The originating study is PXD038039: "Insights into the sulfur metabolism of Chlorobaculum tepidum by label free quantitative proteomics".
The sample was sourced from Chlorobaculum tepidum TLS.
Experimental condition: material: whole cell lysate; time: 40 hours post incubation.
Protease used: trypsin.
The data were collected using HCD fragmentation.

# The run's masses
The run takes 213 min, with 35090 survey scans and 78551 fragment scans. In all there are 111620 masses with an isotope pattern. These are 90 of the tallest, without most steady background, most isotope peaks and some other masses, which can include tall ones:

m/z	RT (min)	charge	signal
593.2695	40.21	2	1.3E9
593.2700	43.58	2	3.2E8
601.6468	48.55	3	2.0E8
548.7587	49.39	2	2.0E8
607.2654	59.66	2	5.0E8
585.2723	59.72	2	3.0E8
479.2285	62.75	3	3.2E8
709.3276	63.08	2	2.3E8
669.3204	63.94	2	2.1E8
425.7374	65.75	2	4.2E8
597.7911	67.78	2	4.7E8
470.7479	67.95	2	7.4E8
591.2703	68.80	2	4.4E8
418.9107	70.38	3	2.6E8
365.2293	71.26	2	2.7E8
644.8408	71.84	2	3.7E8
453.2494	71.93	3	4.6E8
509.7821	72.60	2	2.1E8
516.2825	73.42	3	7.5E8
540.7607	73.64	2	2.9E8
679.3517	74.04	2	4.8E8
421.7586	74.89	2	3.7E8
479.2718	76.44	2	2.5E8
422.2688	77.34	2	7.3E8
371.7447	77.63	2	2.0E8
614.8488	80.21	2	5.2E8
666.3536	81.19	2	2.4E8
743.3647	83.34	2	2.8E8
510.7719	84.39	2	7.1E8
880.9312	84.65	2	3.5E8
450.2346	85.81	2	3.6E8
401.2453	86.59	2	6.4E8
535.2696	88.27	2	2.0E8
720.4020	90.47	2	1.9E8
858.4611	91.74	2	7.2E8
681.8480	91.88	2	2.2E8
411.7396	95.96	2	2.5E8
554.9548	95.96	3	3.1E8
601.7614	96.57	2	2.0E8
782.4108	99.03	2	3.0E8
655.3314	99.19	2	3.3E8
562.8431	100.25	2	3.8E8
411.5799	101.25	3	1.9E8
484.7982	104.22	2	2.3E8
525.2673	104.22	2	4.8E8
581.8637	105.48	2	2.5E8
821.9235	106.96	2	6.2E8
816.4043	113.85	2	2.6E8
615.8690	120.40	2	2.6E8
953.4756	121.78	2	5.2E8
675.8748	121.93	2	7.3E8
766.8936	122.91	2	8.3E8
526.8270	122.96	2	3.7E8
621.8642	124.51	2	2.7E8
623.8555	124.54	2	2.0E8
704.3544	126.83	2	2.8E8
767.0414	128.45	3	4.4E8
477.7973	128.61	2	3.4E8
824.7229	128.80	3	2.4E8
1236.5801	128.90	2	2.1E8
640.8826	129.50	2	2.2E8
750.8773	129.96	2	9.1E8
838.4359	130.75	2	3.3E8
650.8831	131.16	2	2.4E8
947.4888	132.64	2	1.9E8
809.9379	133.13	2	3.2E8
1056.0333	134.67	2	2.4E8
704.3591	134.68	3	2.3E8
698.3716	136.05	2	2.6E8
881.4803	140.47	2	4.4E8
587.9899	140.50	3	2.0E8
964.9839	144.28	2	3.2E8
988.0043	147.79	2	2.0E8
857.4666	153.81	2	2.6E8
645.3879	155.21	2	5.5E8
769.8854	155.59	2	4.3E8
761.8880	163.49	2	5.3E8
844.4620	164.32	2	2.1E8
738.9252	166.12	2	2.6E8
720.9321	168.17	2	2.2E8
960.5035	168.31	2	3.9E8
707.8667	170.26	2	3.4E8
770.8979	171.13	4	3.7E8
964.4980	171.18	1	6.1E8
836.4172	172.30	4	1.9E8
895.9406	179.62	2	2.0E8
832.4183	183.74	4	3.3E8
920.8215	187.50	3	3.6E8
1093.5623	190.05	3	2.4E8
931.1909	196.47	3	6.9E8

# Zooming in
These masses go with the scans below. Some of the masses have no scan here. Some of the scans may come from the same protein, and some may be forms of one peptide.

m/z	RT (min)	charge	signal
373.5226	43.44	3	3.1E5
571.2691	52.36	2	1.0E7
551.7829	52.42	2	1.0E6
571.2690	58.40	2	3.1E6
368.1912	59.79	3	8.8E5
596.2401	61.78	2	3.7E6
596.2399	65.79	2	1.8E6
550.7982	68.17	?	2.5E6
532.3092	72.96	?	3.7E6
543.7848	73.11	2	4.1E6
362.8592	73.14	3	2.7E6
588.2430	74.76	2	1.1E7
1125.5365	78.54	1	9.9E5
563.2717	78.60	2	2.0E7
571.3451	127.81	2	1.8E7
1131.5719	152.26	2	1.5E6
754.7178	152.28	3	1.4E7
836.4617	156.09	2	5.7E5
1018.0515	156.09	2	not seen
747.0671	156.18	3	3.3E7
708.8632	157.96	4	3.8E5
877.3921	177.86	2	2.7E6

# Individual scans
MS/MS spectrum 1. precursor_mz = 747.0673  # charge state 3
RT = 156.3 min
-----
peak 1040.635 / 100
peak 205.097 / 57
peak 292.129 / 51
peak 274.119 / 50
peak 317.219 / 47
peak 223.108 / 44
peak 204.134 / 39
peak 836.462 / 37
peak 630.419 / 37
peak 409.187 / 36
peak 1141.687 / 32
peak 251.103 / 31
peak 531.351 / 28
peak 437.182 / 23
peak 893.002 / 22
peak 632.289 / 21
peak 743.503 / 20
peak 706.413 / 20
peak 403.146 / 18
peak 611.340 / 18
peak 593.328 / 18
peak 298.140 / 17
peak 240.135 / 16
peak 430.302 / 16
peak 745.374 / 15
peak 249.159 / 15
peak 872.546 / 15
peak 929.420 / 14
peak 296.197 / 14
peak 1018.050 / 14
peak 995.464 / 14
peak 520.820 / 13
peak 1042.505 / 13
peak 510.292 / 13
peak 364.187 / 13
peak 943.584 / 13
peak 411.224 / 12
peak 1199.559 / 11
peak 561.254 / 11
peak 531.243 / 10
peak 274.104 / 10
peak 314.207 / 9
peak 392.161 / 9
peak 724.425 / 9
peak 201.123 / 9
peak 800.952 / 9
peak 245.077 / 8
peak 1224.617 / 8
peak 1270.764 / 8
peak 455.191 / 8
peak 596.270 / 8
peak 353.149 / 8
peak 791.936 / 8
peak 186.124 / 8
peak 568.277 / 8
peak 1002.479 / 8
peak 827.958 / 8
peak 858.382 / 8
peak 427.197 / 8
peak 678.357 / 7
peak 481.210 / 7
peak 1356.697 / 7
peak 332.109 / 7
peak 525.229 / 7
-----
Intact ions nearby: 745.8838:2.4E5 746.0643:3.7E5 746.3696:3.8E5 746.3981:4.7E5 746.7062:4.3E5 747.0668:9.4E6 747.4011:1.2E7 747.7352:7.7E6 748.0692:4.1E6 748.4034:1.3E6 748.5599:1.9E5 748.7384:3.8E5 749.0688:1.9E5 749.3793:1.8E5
Interpretation: GFSYIASDEKTPAEIVTILGK
How sure: 0.99
From: NmrA-like domain-containing protein (CT1084, Q8KDG6)
Peak labels:
y2 204.134
y3 317.219
y4 430.302
y5 531.351
y6 630.419
y7 743.503
y8 872.546
y9 943.584
y10 1040.635
y10²⁺ 520.820
y11 1141.687
y16²⁺ 836.462
y17²⁺ 893.002
y19²⁺ 1018.050
b2 205.097
b3 292.129
b4 455.191
b5 568.277
b11 1199.559
y2-H2O 186.124
y15-H2O²⁺ 791.936
b3-H2O 274.119
b4-H2O 437.182
a4 427.197
internal-VT 201.123
internal-SY-CO 223.108
internal-DE 245.077
internal-SY 251.103
internal-ASD 274.104
internal-IVT-H2O 296.197
internal-PAE 298.140
internal-IVT 314.207
internal-SDE 332.109
internal-SYI 364.187
internal-ASDE 403.146
internal-PAEI 411.224
internal-PAEIV 510.292
internal-PAEIVT 611.340

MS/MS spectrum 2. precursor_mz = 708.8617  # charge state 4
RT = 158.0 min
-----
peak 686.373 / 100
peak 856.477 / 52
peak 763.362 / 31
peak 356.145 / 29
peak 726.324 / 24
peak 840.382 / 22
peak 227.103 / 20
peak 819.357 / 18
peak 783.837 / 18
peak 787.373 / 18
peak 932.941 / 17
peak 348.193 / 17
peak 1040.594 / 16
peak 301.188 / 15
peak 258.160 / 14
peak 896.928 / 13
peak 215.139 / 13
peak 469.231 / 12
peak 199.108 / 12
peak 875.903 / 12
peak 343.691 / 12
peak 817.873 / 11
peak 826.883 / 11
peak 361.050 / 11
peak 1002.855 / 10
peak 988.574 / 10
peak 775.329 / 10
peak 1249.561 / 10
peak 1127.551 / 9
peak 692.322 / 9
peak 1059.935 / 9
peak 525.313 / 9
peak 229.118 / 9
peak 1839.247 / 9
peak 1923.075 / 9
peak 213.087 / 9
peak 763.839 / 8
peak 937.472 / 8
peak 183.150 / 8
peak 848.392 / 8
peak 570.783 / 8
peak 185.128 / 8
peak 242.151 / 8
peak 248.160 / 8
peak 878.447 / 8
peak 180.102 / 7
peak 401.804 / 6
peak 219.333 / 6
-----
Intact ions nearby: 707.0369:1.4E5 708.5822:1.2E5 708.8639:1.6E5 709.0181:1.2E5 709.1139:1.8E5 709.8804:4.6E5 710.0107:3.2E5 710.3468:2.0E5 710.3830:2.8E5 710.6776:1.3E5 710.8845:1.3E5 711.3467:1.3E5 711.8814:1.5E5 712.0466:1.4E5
Interpretation: WVERTDKEEYDDLIAIGLPEEIAK
How sure: 0.90
From: NmrA-like domain-containing protein (CT1084, Q8KDG6)
Peak labels:
y6 686.373
y6²⁺ 343.691
y8 856.477
y10 1040.594
b6 787.373
b11²⁺ 726.324
b12²⁺ 783.837
b13²⁺ 840.382
b14²⁺ 896.928
b12-NH3²⁺ 775.329
a2 258.160
internal-IA 185.128
internal-PE-CO 199.108
internal-PE 227.103
internal-VE 229.118
internal-AIG 242.151
internal-PEE 356.145
internal-LPEE 469.231

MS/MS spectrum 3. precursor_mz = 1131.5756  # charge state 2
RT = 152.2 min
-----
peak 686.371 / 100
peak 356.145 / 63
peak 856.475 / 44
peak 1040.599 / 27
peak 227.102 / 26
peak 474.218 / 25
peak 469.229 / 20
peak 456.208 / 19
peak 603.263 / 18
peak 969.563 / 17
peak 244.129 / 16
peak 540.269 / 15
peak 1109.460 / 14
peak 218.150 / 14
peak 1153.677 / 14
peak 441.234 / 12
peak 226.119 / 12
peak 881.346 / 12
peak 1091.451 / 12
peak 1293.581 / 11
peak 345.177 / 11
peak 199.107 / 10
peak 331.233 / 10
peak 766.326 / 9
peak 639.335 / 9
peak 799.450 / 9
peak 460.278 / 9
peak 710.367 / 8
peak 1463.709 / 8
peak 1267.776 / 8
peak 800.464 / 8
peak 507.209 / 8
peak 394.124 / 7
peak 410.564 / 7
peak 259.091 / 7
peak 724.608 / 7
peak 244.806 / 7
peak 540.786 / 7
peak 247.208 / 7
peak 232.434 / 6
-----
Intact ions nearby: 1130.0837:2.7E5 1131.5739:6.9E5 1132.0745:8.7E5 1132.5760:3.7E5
Against scan 2, the neutral mass is about 570.28 Da lighter. Recurring here: that scan's y6, y8 and y10.
Interpretation: TDKEEYDDLIAIGLPEEIAK
How sure: 0.99
From: NmrA-like domain-containing protein (CT1084, Q8KDG6)
Peak labels:
y2 218.150
y3 331.233
y4 460.278
y6 686.371
y7 799.450
y8 856.475
y9 969.563
y10 1040.599
y11 1153.677
b3 345.177
b4 474.218
b5 603.263
b6 766.326
b7 881.346
b9 1109.460
b11 1293.581
b4-H2O 456.208
b9-H2O 1091.451
internal-PE-CO 199.107
internal-PE 227.102
internal-DK 244.129
internal-EE 259.091
internal-PEE 356.145
internal-YDD 394.124
internal-LPEE 469.229
internal-YDDL 507.209
internal-PEEIA 540.269

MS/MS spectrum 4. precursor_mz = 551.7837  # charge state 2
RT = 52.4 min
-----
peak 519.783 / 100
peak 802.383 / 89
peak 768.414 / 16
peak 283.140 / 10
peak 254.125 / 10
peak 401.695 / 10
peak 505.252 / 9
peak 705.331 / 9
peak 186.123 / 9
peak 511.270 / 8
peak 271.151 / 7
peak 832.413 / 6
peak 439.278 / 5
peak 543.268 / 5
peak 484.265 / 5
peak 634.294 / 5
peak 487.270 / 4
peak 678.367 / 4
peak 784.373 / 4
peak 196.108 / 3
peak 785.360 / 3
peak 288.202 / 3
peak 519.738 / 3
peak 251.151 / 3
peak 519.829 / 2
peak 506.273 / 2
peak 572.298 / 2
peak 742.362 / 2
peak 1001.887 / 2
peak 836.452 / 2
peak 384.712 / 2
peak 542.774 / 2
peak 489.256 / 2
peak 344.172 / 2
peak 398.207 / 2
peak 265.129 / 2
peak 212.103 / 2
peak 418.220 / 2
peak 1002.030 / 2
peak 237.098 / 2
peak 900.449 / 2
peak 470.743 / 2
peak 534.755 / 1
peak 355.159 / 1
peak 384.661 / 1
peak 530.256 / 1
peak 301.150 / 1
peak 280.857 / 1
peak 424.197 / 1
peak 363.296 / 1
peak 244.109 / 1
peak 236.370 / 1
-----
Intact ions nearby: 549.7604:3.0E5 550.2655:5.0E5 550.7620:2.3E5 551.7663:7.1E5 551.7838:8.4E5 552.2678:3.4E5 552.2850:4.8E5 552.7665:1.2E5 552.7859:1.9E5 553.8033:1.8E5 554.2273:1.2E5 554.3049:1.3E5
Interpretation: NRPVM[+15.9949]AGWR
How sure: 0.90
From: NmrA-like domain-containing protein (CT1084, Q8KDG6)
Peak labels:
y3 418.220
y4 489.256
y7 832.413
b2 271.151
b7 742.362
y2-NH3 344.172
y5-CH4SO 572.298
y7-CH4SO 768.414
b2-NH3 254.125
b7-CH4SO 678.367
prec-CH4SO²⁺ 519.783
prec-H2O²⁺ 542.774
prec-NH3²⁺ 543.268

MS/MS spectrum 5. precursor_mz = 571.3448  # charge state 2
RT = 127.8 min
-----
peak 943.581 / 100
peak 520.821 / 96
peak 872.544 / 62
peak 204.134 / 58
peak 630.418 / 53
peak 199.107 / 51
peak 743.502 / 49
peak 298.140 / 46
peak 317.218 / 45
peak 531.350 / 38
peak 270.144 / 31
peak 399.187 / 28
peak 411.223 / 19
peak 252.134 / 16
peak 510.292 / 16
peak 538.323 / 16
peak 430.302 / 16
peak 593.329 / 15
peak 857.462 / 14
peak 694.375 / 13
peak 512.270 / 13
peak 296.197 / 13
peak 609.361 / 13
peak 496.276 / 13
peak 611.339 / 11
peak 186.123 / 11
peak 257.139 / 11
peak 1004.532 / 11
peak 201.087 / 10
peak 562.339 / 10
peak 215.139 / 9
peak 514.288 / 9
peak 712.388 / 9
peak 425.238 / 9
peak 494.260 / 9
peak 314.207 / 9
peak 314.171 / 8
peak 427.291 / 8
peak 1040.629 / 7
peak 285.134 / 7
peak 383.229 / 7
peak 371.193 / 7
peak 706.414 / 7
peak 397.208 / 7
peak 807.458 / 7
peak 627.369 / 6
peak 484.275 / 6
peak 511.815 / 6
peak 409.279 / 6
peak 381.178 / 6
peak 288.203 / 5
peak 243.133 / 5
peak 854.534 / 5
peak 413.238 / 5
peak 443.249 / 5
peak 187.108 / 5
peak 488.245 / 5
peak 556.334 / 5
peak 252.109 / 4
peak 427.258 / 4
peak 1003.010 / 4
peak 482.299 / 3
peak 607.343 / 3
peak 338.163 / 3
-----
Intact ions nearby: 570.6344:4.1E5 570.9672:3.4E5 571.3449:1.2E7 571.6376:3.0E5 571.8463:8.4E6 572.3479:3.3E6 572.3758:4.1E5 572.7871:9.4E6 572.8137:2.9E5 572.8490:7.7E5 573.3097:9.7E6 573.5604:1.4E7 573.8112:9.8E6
Relative to scan 1, this peptide measures about 1097.51 Da lighter. The peaks in common include that scan's y4, y5, y6, y7, y8, y9, y10 and y10²⁺.
Interpretation: TPAEIVTILGK
How sure: 0.99
From: NmrA-like domain-containing protein (CT1084, Q8KDG6)
Peak labels:
y2 204.134
y3 317.218
y4 430.302
y5 531.350
y6 630.418
y7 743.502
y8 872.544
y9 943.581
y10 1040.629
y10²⁺ 520.821
b2 199.107
b3 270.144
b4 399.187
b5 512.270
b6 611.339
b7 712.388
y2-H2O 186.123
y2-NH3 187.108
y8-H2O 854.534
y10-H2O²⁺ 511.815
b3-H2O 252.134
b4-H2O 381.178
b5-H2O 494.260
b6-H2O 593.329
b7-H2O 694.375
b8-H2O 807.458
a4 371.193
a5 484.275
prec-H2O²⁺ 562.339
internal-AE 201.087
internal-TI 215.139
internal-EI 243.133
internal-IVT-H2O 296.197
internal-PAE 298.140
internal-AEI 314.171
internal-IVT 314.207
internal-PAEI 411.223
internal-AEIV 413.238
internal-IVTI 427.291
internal-EIVT 443.249
internal-PAEIV 510.292

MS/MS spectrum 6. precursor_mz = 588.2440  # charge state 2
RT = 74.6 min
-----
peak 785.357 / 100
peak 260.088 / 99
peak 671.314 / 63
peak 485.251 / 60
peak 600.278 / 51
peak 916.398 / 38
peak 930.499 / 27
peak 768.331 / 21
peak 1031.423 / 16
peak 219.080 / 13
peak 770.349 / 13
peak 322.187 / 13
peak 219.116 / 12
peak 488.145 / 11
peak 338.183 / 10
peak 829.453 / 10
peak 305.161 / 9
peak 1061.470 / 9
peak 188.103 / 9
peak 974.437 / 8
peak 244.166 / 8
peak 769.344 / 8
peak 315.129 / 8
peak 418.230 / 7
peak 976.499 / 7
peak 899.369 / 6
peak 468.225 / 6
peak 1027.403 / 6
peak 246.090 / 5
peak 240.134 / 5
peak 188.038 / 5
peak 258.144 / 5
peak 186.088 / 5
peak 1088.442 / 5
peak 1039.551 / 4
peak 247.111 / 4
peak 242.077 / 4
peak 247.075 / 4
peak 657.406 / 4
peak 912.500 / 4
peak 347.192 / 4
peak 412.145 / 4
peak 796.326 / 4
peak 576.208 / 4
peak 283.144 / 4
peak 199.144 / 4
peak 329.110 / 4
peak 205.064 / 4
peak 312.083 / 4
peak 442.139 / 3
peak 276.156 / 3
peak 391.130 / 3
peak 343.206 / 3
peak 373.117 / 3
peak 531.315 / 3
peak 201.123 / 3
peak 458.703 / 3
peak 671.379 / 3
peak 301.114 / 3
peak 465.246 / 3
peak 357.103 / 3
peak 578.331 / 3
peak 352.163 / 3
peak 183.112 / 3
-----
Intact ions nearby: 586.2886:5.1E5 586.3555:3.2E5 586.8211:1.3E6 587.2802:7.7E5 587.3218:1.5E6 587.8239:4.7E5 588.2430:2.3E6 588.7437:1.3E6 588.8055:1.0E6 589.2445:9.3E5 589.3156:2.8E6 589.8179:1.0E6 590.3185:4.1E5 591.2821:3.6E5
Interpretation: SGDMNADYFR
How sure: 0.99
From: NmrA-like domain-containing protein (CT1084, Q8KDG6)
Peak labels:
y2 322.187
y3 485.251
y4 600.278
y5 671.314
y6 785.357
y7 916.398
y7²⁺ 458.703
y8 1031.423
y9 1088.442
b3 260.088
b4 391.130
b6 576.208
y2-NH3 305.161
y3-NH3 468.225
y6-NH3 768.331
y7-NH3 899.369
b3-H2O 242.077
b4-H2O 373.117
b5-NH3 488.145
internal-NA 186.088
internal-DM-CO 219.080
internal-MN 246.090
internal-DM 247.075
internal-NAD 301.114

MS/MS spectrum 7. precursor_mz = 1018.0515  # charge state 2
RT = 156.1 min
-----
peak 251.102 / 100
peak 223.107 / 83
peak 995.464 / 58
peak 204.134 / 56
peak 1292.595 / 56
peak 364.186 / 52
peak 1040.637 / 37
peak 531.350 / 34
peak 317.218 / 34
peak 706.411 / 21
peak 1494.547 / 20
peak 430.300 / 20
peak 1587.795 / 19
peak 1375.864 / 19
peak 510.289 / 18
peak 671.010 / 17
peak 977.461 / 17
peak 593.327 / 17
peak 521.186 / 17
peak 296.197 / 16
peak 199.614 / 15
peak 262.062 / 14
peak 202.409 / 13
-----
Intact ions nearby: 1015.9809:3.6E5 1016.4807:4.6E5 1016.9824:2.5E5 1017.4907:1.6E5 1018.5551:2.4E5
Relative to scan 1, the neutral mass is about 204.09 Da lighter. Recurring here: scan 1's y2, y3, y4, y5 and y10. Shifted by that mass: that scan's b4 to 251.102 (b2 here), b5 to 364.186 (b3 here), b11 to 995.464 (b9 here).
Interpretation: SYIASDEKTPAEIVTILGK
How sure: 0.90
From: NmrA-like domain-containing protein (CT1084, Q8KDG6)
Peak labels:
y2 204.134
y3 317.218
y4 430.300
y5 531.350
y10 1040.637
b2 251.102
b3 364.186
b9 995.464
b12 1292.595
b9-H2O 977.461
b15-H2O 1587.795
a2 223.107
internal-PAEIV 510.289

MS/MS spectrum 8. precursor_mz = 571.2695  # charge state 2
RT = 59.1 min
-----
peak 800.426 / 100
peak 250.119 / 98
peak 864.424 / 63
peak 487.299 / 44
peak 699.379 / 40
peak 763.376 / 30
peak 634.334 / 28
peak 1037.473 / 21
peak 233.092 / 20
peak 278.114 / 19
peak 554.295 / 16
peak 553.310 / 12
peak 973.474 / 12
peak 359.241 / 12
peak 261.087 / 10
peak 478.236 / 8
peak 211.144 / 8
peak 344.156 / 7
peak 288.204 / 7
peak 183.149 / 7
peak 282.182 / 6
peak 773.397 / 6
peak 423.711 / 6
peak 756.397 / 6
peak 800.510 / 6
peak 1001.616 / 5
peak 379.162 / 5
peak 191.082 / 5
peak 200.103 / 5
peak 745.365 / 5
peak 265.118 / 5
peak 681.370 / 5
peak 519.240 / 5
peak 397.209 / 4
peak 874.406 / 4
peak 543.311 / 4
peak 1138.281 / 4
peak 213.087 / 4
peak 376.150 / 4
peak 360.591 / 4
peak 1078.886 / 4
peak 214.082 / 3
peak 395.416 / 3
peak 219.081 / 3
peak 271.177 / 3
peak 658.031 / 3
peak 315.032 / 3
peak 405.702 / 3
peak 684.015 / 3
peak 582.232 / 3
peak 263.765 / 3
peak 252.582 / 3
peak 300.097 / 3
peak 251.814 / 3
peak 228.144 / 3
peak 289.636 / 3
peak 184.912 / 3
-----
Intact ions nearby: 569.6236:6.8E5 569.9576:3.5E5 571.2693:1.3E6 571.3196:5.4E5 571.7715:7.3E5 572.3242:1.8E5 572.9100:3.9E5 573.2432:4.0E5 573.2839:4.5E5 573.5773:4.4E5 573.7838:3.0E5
Interpretation: NYTEM[+15.9949]GAALR
How sure: 0.99
From: NmrA-like domain-containing protein (CT1084, Q8KDG6)
Peak labels:
y2 288.204
y3 359.241
y5 487.299
y6 634.334
y7 763.376
y8 864.424
b2 278.114
b3 379.162
y2-NH3 271.177
y7-CH4SO 699.379
y7-H2O 745.365
y8-CH4SO 800.426
y8-H2O²⁺ 423.711
b2-NH3 261.087
a2 250.119
internal-GAA 200.103
internal-YT 265.118

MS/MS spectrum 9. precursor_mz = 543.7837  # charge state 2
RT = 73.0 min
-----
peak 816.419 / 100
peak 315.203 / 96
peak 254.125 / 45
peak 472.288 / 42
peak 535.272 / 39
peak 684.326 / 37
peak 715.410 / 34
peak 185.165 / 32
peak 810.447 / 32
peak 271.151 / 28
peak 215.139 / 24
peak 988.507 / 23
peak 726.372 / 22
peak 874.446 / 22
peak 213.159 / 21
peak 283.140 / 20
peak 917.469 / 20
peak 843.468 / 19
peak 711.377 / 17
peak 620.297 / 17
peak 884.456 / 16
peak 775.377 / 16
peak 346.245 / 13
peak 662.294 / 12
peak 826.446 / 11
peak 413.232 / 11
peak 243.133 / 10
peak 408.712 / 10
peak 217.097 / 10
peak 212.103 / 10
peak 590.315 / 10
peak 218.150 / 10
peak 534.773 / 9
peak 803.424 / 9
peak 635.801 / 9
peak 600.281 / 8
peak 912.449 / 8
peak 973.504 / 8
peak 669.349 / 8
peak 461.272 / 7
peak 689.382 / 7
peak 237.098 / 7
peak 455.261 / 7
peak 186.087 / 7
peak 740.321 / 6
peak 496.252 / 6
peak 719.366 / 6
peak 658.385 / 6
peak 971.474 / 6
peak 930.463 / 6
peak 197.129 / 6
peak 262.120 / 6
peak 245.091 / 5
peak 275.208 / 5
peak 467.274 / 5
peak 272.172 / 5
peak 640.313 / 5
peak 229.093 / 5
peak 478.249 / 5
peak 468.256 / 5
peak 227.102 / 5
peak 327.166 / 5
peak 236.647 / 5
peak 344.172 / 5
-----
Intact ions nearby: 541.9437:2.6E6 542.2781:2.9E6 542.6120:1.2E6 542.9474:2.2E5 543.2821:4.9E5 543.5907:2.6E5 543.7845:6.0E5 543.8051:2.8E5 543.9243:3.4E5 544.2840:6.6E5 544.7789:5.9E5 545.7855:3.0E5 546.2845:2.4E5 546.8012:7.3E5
Relative to scan 4, this peptide measures about 16.00 Da lighter. Shared peaks include scan 4's b2. Shifted by that mass: that scan's b7 to 726.372, y7 to 816.419.
Interpretation: NRPVMAGWR
How sure: 0.99
From: NmrA-like domain-containing protein (CT1084, Q8KDG6)
Peak labels:
y5 620.297
y6 719.366
y7 816.419
y7²⁺ 408.712
b2 271.151
b4 467.274
b6 669.349
b7 726.372
b8 912.449
y2-NH3 344.172
y8-NH3²⁺ 478.249
b2-NH3 254.125
a8 884.456
prec-NH3²⁺ 535.272

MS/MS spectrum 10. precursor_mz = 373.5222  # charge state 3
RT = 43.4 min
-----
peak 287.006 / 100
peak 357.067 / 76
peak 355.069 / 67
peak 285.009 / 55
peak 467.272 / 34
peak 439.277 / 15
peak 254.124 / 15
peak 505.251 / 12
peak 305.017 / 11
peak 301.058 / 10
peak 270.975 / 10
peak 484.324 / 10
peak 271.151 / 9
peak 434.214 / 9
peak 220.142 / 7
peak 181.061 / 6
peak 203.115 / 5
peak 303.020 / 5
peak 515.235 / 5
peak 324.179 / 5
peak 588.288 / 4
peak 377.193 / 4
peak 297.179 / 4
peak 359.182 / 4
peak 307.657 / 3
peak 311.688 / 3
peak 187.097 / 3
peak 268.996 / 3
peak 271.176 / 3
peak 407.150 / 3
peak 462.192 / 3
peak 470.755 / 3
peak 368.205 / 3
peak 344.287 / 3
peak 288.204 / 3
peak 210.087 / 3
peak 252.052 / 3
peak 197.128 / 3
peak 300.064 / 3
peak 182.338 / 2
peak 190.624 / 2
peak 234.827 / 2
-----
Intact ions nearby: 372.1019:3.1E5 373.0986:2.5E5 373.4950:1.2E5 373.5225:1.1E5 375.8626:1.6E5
Compared with scan 4, the neutral mass is about 15.99 Da heavier. The peaks in common include scan 4's b2. Moved by the same mass: scan 4's y3 to 434.214, y4 to 505.251.
Interpretation: NRPVM[+15.9949]AGW[+15.9949]R
How sure: 0.75
From: NmrA-like domain-containing protein (CT1084, Q8KDG6), if the peptide is right
Peak labels:
y2 377.193
y3 434.214
y4 505.251
b2 271.151
b3 368.205
b4 467.272
b5²⁺ 307.657
y2-H2O 359.182
y5-CH4SO 588.288
b2-NH3 254.124
a4 439.277

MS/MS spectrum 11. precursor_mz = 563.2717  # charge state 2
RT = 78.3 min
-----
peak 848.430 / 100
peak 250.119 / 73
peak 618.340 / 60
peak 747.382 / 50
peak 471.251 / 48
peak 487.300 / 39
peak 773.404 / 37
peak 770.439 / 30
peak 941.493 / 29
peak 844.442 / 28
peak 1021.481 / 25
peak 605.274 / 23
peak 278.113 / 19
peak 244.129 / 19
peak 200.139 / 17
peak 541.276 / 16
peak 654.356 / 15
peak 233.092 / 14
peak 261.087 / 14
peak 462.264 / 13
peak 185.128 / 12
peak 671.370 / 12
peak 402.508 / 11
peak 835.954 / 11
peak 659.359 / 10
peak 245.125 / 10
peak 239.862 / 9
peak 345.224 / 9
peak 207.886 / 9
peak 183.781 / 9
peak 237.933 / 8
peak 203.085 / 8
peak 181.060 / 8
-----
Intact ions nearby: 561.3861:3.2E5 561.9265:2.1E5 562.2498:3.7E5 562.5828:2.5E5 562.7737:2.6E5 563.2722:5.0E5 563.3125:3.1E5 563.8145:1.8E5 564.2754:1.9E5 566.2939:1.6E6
Compared with scan 8, this peptide measures about 16.00 Da lighter. The peaks in common include scan 8's b2 and y5. Shifted by that mass: scan 8's y6 to 618.340, y7 to 747.382, y8 to 848.430.
Interpretation: NYTEMGAALR
How sure: 0.90
From: NmrA-like domain-containing protein (CT1084, Q8KDG6)
Peak labels:
y5 487.300
y6 618.340
y7 747.382
y8 848.430
b2 278.113
b2-NH3 261.087
a2 250.119
Likely interfering peptide: IAPANQVAWR (2+, m/z 563.31): b2 185.128, y5 659.359, y6 773.404, y7 844.442, y8 941.493

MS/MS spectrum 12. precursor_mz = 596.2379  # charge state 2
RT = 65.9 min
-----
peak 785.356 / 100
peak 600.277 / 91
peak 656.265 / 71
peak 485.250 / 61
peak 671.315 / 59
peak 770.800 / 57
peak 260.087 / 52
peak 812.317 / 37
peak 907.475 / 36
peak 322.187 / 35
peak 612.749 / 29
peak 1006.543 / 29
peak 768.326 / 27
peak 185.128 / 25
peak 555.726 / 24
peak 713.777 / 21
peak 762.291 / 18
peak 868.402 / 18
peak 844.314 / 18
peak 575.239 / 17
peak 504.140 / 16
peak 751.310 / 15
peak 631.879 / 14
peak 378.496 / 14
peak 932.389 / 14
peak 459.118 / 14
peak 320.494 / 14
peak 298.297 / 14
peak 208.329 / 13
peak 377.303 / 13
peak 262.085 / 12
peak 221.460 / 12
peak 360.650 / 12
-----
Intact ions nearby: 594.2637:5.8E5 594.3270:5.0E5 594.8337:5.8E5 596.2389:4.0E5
Against scan 6, this peptide measures about 15.99 Da heavier. Shared peaks include that scan's b3, y2, y3, y4, y5 and y6. Shifted by that mass: scan 6's y7 to 932.389.
Interpretation: SGDM[+15.9949]NADYFR
How sure: 0.99
From: NmrA-like domain-containing protein (CT1084, Q8KDG6)
Peak labels:
y2 322.187
y3 485.250
y4 600.277
y5 671.315
y6 785.356
y7 932.389
b3 260.087
y6-NH3 768.326
b5-NH3 504.140
internal-M[+15.9949]N 262.085

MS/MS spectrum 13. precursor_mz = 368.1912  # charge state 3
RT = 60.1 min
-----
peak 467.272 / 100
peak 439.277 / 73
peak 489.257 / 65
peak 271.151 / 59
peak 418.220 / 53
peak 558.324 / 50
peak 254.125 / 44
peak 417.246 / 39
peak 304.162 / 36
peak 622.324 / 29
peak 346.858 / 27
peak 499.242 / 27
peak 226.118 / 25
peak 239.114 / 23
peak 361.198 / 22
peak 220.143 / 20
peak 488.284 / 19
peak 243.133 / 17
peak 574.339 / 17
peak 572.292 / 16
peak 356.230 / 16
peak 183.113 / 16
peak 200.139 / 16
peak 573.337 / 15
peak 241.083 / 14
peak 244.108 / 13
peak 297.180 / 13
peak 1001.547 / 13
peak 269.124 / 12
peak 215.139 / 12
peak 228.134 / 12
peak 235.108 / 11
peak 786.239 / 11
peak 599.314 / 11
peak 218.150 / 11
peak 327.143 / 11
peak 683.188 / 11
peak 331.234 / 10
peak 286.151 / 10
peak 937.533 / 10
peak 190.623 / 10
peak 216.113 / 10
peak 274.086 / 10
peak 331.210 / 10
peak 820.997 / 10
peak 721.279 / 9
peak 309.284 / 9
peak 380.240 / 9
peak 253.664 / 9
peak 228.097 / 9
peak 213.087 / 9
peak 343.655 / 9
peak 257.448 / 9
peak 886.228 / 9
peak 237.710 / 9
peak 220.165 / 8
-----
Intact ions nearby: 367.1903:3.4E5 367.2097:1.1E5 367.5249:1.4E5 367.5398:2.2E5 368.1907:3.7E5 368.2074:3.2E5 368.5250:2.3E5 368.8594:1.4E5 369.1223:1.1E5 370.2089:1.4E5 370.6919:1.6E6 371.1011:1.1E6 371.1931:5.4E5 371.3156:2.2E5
The same neutral mass as scan 4, at another charge, but 8 min later. Shared peaks include scan 4's b2, y3 and y4.
Interpretation: NRPVM[+15.9949]AGWR
How sure: 0.99
From: NmrA-like domain-containing protein (CT1084, Q8KDG6)
Peak labels:
y2 361.198
y3 418.220
y4 489.257
b2 271.151
b4 467.272
y5-CH4SO 572.292
b2-NH3 254.125
a4 439.277
prec-CH4SO³⁺ 346.858

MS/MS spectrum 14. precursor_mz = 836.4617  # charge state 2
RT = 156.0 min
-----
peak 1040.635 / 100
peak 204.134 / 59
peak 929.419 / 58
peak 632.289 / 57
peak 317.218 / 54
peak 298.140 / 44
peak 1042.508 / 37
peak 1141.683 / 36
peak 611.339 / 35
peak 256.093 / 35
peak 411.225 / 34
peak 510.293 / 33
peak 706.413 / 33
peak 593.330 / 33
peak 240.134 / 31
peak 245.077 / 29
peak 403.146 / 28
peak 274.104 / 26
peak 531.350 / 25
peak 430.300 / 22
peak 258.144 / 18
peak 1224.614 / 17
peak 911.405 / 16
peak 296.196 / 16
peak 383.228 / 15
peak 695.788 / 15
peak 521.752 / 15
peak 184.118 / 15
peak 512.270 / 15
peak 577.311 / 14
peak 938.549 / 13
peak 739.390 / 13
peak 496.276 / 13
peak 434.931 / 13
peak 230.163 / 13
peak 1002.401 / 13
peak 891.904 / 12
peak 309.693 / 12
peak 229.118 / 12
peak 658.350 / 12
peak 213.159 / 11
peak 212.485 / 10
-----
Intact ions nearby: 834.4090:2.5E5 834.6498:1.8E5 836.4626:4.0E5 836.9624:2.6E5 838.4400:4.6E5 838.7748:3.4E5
Against scan 7, this peptide measures about 363.18 Da lighter. The peaks in common include scan 7's y2, y3, y4, y5 and y10. Shifted by that mass: that scan's b9 to 632.289 (b6 here), b12 to 929.419 (b9 here).
Interpretation: ASDEKTPAEIVTILGK
How sure: 0.99
From: NmrA-like domain-containing protein (CT1084, Q8KDG6)
Peak labels:
y2 204.134
y3 317.218
y4 430.300
y5 531.350
y10 1040.635
y11 1141.683
b3 274.104
b4 403.146
b6 632.289
b9 929.419
b10 1042.508
b10²⁺ 521.752
b3-H2O 256.093
b9-H2O 911.405
b12-H2O 1224.614
internal-IV 213.159
internal-EK-H2O 240.134
internal-DE 245.077
internal-EK 258.144
internal-PAE 298.140
internal-PAEI 411.225
internal-PAEIV 510.293
internal-PAEIVT 611.339

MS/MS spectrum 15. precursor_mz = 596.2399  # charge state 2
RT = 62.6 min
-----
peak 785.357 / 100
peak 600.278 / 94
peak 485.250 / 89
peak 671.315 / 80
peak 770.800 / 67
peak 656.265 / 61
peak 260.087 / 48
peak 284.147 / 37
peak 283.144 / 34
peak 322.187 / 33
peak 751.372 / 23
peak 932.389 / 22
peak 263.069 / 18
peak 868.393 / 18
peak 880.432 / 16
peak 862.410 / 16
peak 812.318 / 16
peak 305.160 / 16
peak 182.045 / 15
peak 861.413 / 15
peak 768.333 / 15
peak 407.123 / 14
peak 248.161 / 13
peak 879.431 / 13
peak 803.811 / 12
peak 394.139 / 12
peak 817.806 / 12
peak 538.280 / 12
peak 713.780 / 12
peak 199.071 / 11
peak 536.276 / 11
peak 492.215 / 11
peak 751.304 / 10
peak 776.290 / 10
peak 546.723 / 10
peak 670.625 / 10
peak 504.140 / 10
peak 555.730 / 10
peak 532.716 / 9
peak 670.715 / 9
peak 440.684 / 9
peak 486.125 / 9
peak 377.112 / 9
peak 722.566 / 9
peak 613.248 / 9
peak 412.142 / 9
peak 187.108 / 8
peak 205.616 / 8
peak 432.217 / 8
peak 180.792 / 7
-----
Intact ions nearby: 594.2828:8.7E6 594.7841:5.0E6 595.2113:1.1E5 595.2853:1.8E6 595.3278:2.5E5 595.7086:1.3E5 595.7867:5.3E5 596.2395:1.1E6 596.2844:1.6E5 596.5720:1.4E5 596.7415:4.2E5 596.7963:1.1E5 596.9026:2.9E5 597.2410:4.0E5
Same precursor as scan 12, but 3 min earlier. Recurring here: scan 12's b3, y2, y3, y4, y5, y6 and y7.
Interpretation: SGDM[+15.9949]NADYFR
How sure: 0.99
From: NmrA-like domain-containing protein (CT1084, Q8KDG6)
Peak labels:
y2 322.187
y3 485.250
y4 600.278
y5 671.315
y6 785.357
y7 932.389
b3 260.087
b4 407.123
y2-NH3 305.160
y6-NH3 768.333
y7-CH4SO 868.393
b5-NH3 504.140
internal-DM[+15.9949] 263.069
internal-DM[+15.9949]N 377.112

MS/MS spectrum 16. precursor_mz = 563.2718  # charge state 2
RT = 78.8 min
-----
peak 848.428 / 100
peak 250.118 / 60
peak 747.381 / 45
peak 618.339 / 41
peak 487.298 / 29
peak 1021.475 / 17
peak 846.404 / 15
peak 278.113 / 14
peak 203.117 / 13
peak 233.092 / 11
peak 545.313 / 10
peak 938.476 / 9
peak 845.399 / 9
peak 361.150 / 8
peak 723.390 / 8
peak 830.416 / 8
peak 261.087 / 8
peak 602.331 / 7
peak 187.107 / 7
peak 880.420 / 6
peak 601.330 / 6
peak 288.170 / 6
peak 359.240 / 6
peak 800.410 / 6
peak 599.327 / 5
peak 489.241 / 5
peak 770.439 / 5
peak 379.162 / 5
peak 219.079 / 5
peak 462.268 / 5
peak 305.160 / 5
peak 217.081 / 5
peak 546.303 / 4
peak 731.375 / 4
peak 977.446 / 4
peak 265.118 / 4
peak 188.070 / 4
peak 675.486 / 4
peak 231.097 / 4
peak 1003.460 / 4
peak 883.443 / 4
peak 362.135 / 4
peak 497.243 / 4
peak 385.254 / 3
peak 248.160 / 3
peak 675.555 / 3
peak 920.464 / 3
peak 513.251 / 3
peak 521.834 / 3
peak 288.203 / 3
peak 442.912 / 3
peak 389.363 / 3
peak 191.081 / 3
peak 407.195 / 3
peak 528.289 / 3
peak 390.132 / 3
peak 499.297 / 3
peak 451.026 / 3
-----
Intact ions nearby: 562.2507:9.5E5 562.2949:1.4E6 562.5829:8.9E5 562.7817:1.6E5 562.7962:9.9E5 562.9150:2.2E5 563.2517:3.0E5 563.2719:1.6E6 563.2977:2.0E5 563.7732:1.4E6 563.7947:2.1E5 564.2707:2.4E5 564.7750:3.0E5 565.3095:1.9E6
Same precursor as scan 11. Recurring here: that scan's b2, y5, y6, y7 and y8.
Interpretation: NYTEMGAALR
How sure: 0.99
From: NmrA-like domain-containing protein (CT1084, Q8KDG6)
Peak labels:
y2 288.203
y3 359.240
y5 487.298
y6 618.339
y7 747.381
y8 848.428
b2 278.113
b3 379.162
y8-H2O 830.416
y9-H2O²⁺ 497.243
b2-NH3 261.087
b3-H2O 361.150
b3-NH3 362.135
a2 250.118
internal-TE 231.097
internal-YT 265.118

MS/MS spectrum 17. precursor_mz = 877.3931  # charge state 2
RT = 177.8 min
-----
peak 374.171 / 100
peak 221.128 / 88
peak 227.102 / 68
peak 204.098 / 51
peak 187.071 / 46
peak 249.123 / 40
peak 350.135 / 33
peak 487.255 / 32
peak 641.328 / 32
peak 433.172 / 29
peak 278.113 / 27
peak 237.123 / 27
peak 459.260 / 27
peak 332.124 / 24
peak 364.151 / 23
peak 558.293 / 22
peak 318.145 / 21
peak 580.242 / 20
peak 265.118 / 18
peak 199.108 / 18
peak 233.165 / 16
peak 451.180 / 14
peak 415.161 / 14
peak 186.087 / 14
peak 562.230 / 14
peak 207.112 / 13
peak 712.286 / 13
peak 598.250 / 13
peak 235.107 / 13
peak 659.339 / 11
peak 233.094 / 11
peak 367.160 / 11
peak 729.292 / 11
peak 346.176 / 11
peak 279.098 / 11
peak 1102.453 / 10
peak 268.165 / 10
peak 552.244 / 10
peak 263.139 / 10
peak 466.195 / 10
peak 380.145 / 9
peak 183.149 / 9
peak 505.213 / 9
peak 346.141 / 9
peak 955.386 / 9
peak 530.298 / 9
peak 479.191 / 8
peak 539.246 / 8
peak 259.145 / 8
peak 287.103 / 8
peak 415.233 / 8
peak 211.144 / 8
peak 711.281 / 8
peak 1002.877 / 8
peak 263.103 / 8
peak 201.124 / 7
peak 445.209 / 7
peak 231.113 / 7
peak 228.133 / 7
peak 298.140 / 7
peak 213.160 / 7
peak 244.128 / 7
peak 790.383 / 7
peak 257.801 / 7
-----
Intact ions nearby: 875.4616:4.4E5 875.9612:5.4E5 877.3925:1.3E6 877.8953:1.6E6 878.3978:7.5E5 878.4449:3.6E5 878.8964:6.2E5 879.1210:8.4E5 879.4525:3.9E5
Interpretation: TFDSFMPEFIATYNA
How sure: 0.99
From: NmrA-like domain-containing protein (CT1084, Q8KDG6)
Peak labels:
y2 204.098
y3 367.160
y5 539.246
b2 249.123
b3 364.151
b4 451.180
b5 598.250
b6 729.292
b8 955.386
b9 1102.453
y2-H2O 186.087
y2-NH3 187.071
y3-NH3 350.135
b2-H2O 231.113
b3-H2O 346.141
b4-H2O 433.172
b5-H2O 580.242
b6-H2O 711.281
a2 221.128
internal-PEF 374.171
internal-PEFI 487.255
internal-FMPE 505.213
internal-PEFIA 558.293
internal-PEFIAT 659.339

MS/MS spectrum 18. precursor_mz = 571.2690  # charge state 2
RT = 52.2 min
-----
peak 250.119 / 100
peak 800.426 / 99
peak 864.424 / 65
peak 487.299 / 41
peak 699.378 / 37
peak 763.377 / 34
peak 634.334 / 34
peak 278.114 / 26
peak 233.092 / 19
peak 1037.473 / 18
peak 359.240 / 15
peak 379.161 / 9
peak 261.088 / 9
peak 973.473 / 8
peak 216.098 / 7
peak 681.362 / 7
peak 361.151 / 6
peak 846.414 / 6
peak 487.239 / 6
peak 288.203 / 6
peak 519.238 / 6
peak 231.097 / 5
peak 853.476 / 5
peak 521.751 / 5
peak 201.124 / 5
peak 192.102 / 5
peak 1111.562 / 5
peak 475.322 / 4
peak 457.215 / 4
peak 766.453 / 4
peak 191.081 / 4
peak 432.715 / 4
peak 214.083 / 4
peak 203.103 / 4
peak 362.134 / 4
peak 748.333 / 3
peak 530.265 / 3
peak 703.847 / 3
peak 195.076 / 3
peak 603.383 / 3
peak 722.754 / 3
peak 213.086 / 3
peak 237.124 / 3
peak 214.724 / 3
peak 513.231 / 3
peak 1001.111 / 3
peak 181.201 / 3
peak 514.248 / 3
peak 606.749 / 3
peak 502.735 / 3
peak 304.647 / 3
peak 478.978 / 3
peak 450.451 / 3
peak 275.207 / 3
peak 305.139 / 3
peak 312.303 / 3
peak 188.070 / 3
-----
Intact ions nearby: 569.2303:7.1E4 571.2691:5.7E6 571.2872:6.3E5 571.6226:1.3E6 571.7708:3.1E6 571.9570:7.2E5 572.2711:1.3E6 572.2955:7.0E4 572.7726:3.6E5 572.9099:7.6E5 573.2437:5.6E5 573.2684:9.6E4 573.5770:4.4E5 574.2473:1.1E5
The same precursor as scan 8, but 7 min earlier. Shared peaks include that scan's b2, b3, y2, y3, y5, y6, y7 and y8.
Interpretation: NYTEM[+15.9949]GAALR
How sure: 0.99
From: NmrA-like domain-containing protein (CT1084, Q8KDG6)
Peak labels:
y2 288.203
y3 359.240
y5 487.299
y6 634.334
y7 763.377
y8 864.424
y8²⁺ 432.715
y9²⁺ 514.248
b2 278.114
b3 379.161
y7-CH4SO 699.378
y8-CH4SO 800.426
y8-H2O 846.414
b2-NH3 261.088
b3-H2O 361.151
b3-NH3 362.134
a2 250.119
internal-TE-CO 203.103
internal-TE-H2O 213.086
internal-TE 231.097
Likely interfering peptide: VTSQNAEESYQSLKK (3+, m/z 571.29): b2 201.124, y2 275.207, y4 475.322, y5 603.383, y7 853.476, y9 1111.562

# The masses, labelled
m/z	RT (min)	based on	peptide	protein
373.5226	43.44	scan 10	NRPVM[+15.9949]AGW[+15.9949]R (uncertain)	NmrA-like domain-containing protein (Q8KDG6), if the peptide is right
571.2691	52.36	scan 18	NYTEM[+15.9949]GAALR	NmrA-like domain-containing protein (Q8KDG6)
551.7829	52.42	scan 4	NRPVM[+15.9949]AGWR	NmrA-like domain-containing protein (Q8KDG6)
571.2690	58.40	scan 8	NYTEM[+15.9949]GAALR	NmrA-like domain-containing protein (Q8KDG6)
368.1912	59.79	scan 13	NRPVM[+15.9949]AGWR	NmrA-like domain-containing protein (Q8KDG6)
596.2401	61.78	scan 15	SGDM[+15.9949]NADYFR	NmrA-like domain-containing protein (Q8KDG6)
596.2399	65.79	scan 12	SGDM[+15.9949]NADYFR	NmrA-like domain-containing protein (Q8KDG6)
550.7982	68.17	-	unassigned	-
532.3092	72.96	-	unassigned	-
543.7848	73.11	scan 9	NRPVMAGWR	NmrA-like domain-containing protein (Q8KDG6)
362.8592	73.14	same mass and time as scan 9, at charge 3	NRPVMAGWR	NmrA-like domain-containing protein (Q8KDG6)
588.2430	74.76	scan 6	SGDMNADYFR	NmrA-like domain-containing protein (Q8KDG6)
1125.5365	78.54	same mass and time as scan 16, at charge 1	NYTEMGAALR	NmrA-like domain-containing protein (Q8KDG6)
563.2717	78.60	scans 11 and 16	NYTEMGAALR	NmrA-like domain-containing protein (Q8KDG6)
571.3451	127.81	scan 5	TPAEIVTILGK	NmrA-like domain-containing protein (Q8KDG6)
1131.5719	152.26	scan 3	TDKEEYDDLIAIGLPEEIAK	NmrA-like domain-containing protein (Q8KDG6)
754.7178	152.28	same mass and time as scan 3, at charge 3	TDKEEYDDLIAIGLPEEIAK	NmrA-like domain-containing protein (Q8KDG6)
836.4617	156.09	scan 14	ASDEKTPAEIVTILGK	NmrA-like domain-containing protein (Q8KDG6)
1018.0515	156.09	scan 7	SYIASDEKTPAEIVTILGK	NmrA-like domain-containing protein (Q8KDG6)
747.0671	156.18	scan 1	GFSYIASDEKTPAEIVTILGK	NmrA-like domain-containing protein (Q8KDG6)
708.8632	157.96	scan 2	WVERTDKEEYDDLIAIGLPEEIAK	NmrA-like domain-containing protein (Q8KDG6)
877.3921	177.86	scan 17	TFDSFMPEFIATYNA	NmrA-like domain-containing protein (Q8KDG6)

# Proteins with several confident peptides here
- Scans 1, 2, 3, 4, 5, 6, 7, 8, 9, 11, 12, 13, 14, 15, 16, 17 and 18: 10 peptides of NmrA-like domain-containing protein (CT1084, Q8KDG6). These scans cover residues 199-219 and 228-295 of its 295 residues. Scan 10 may belong here too.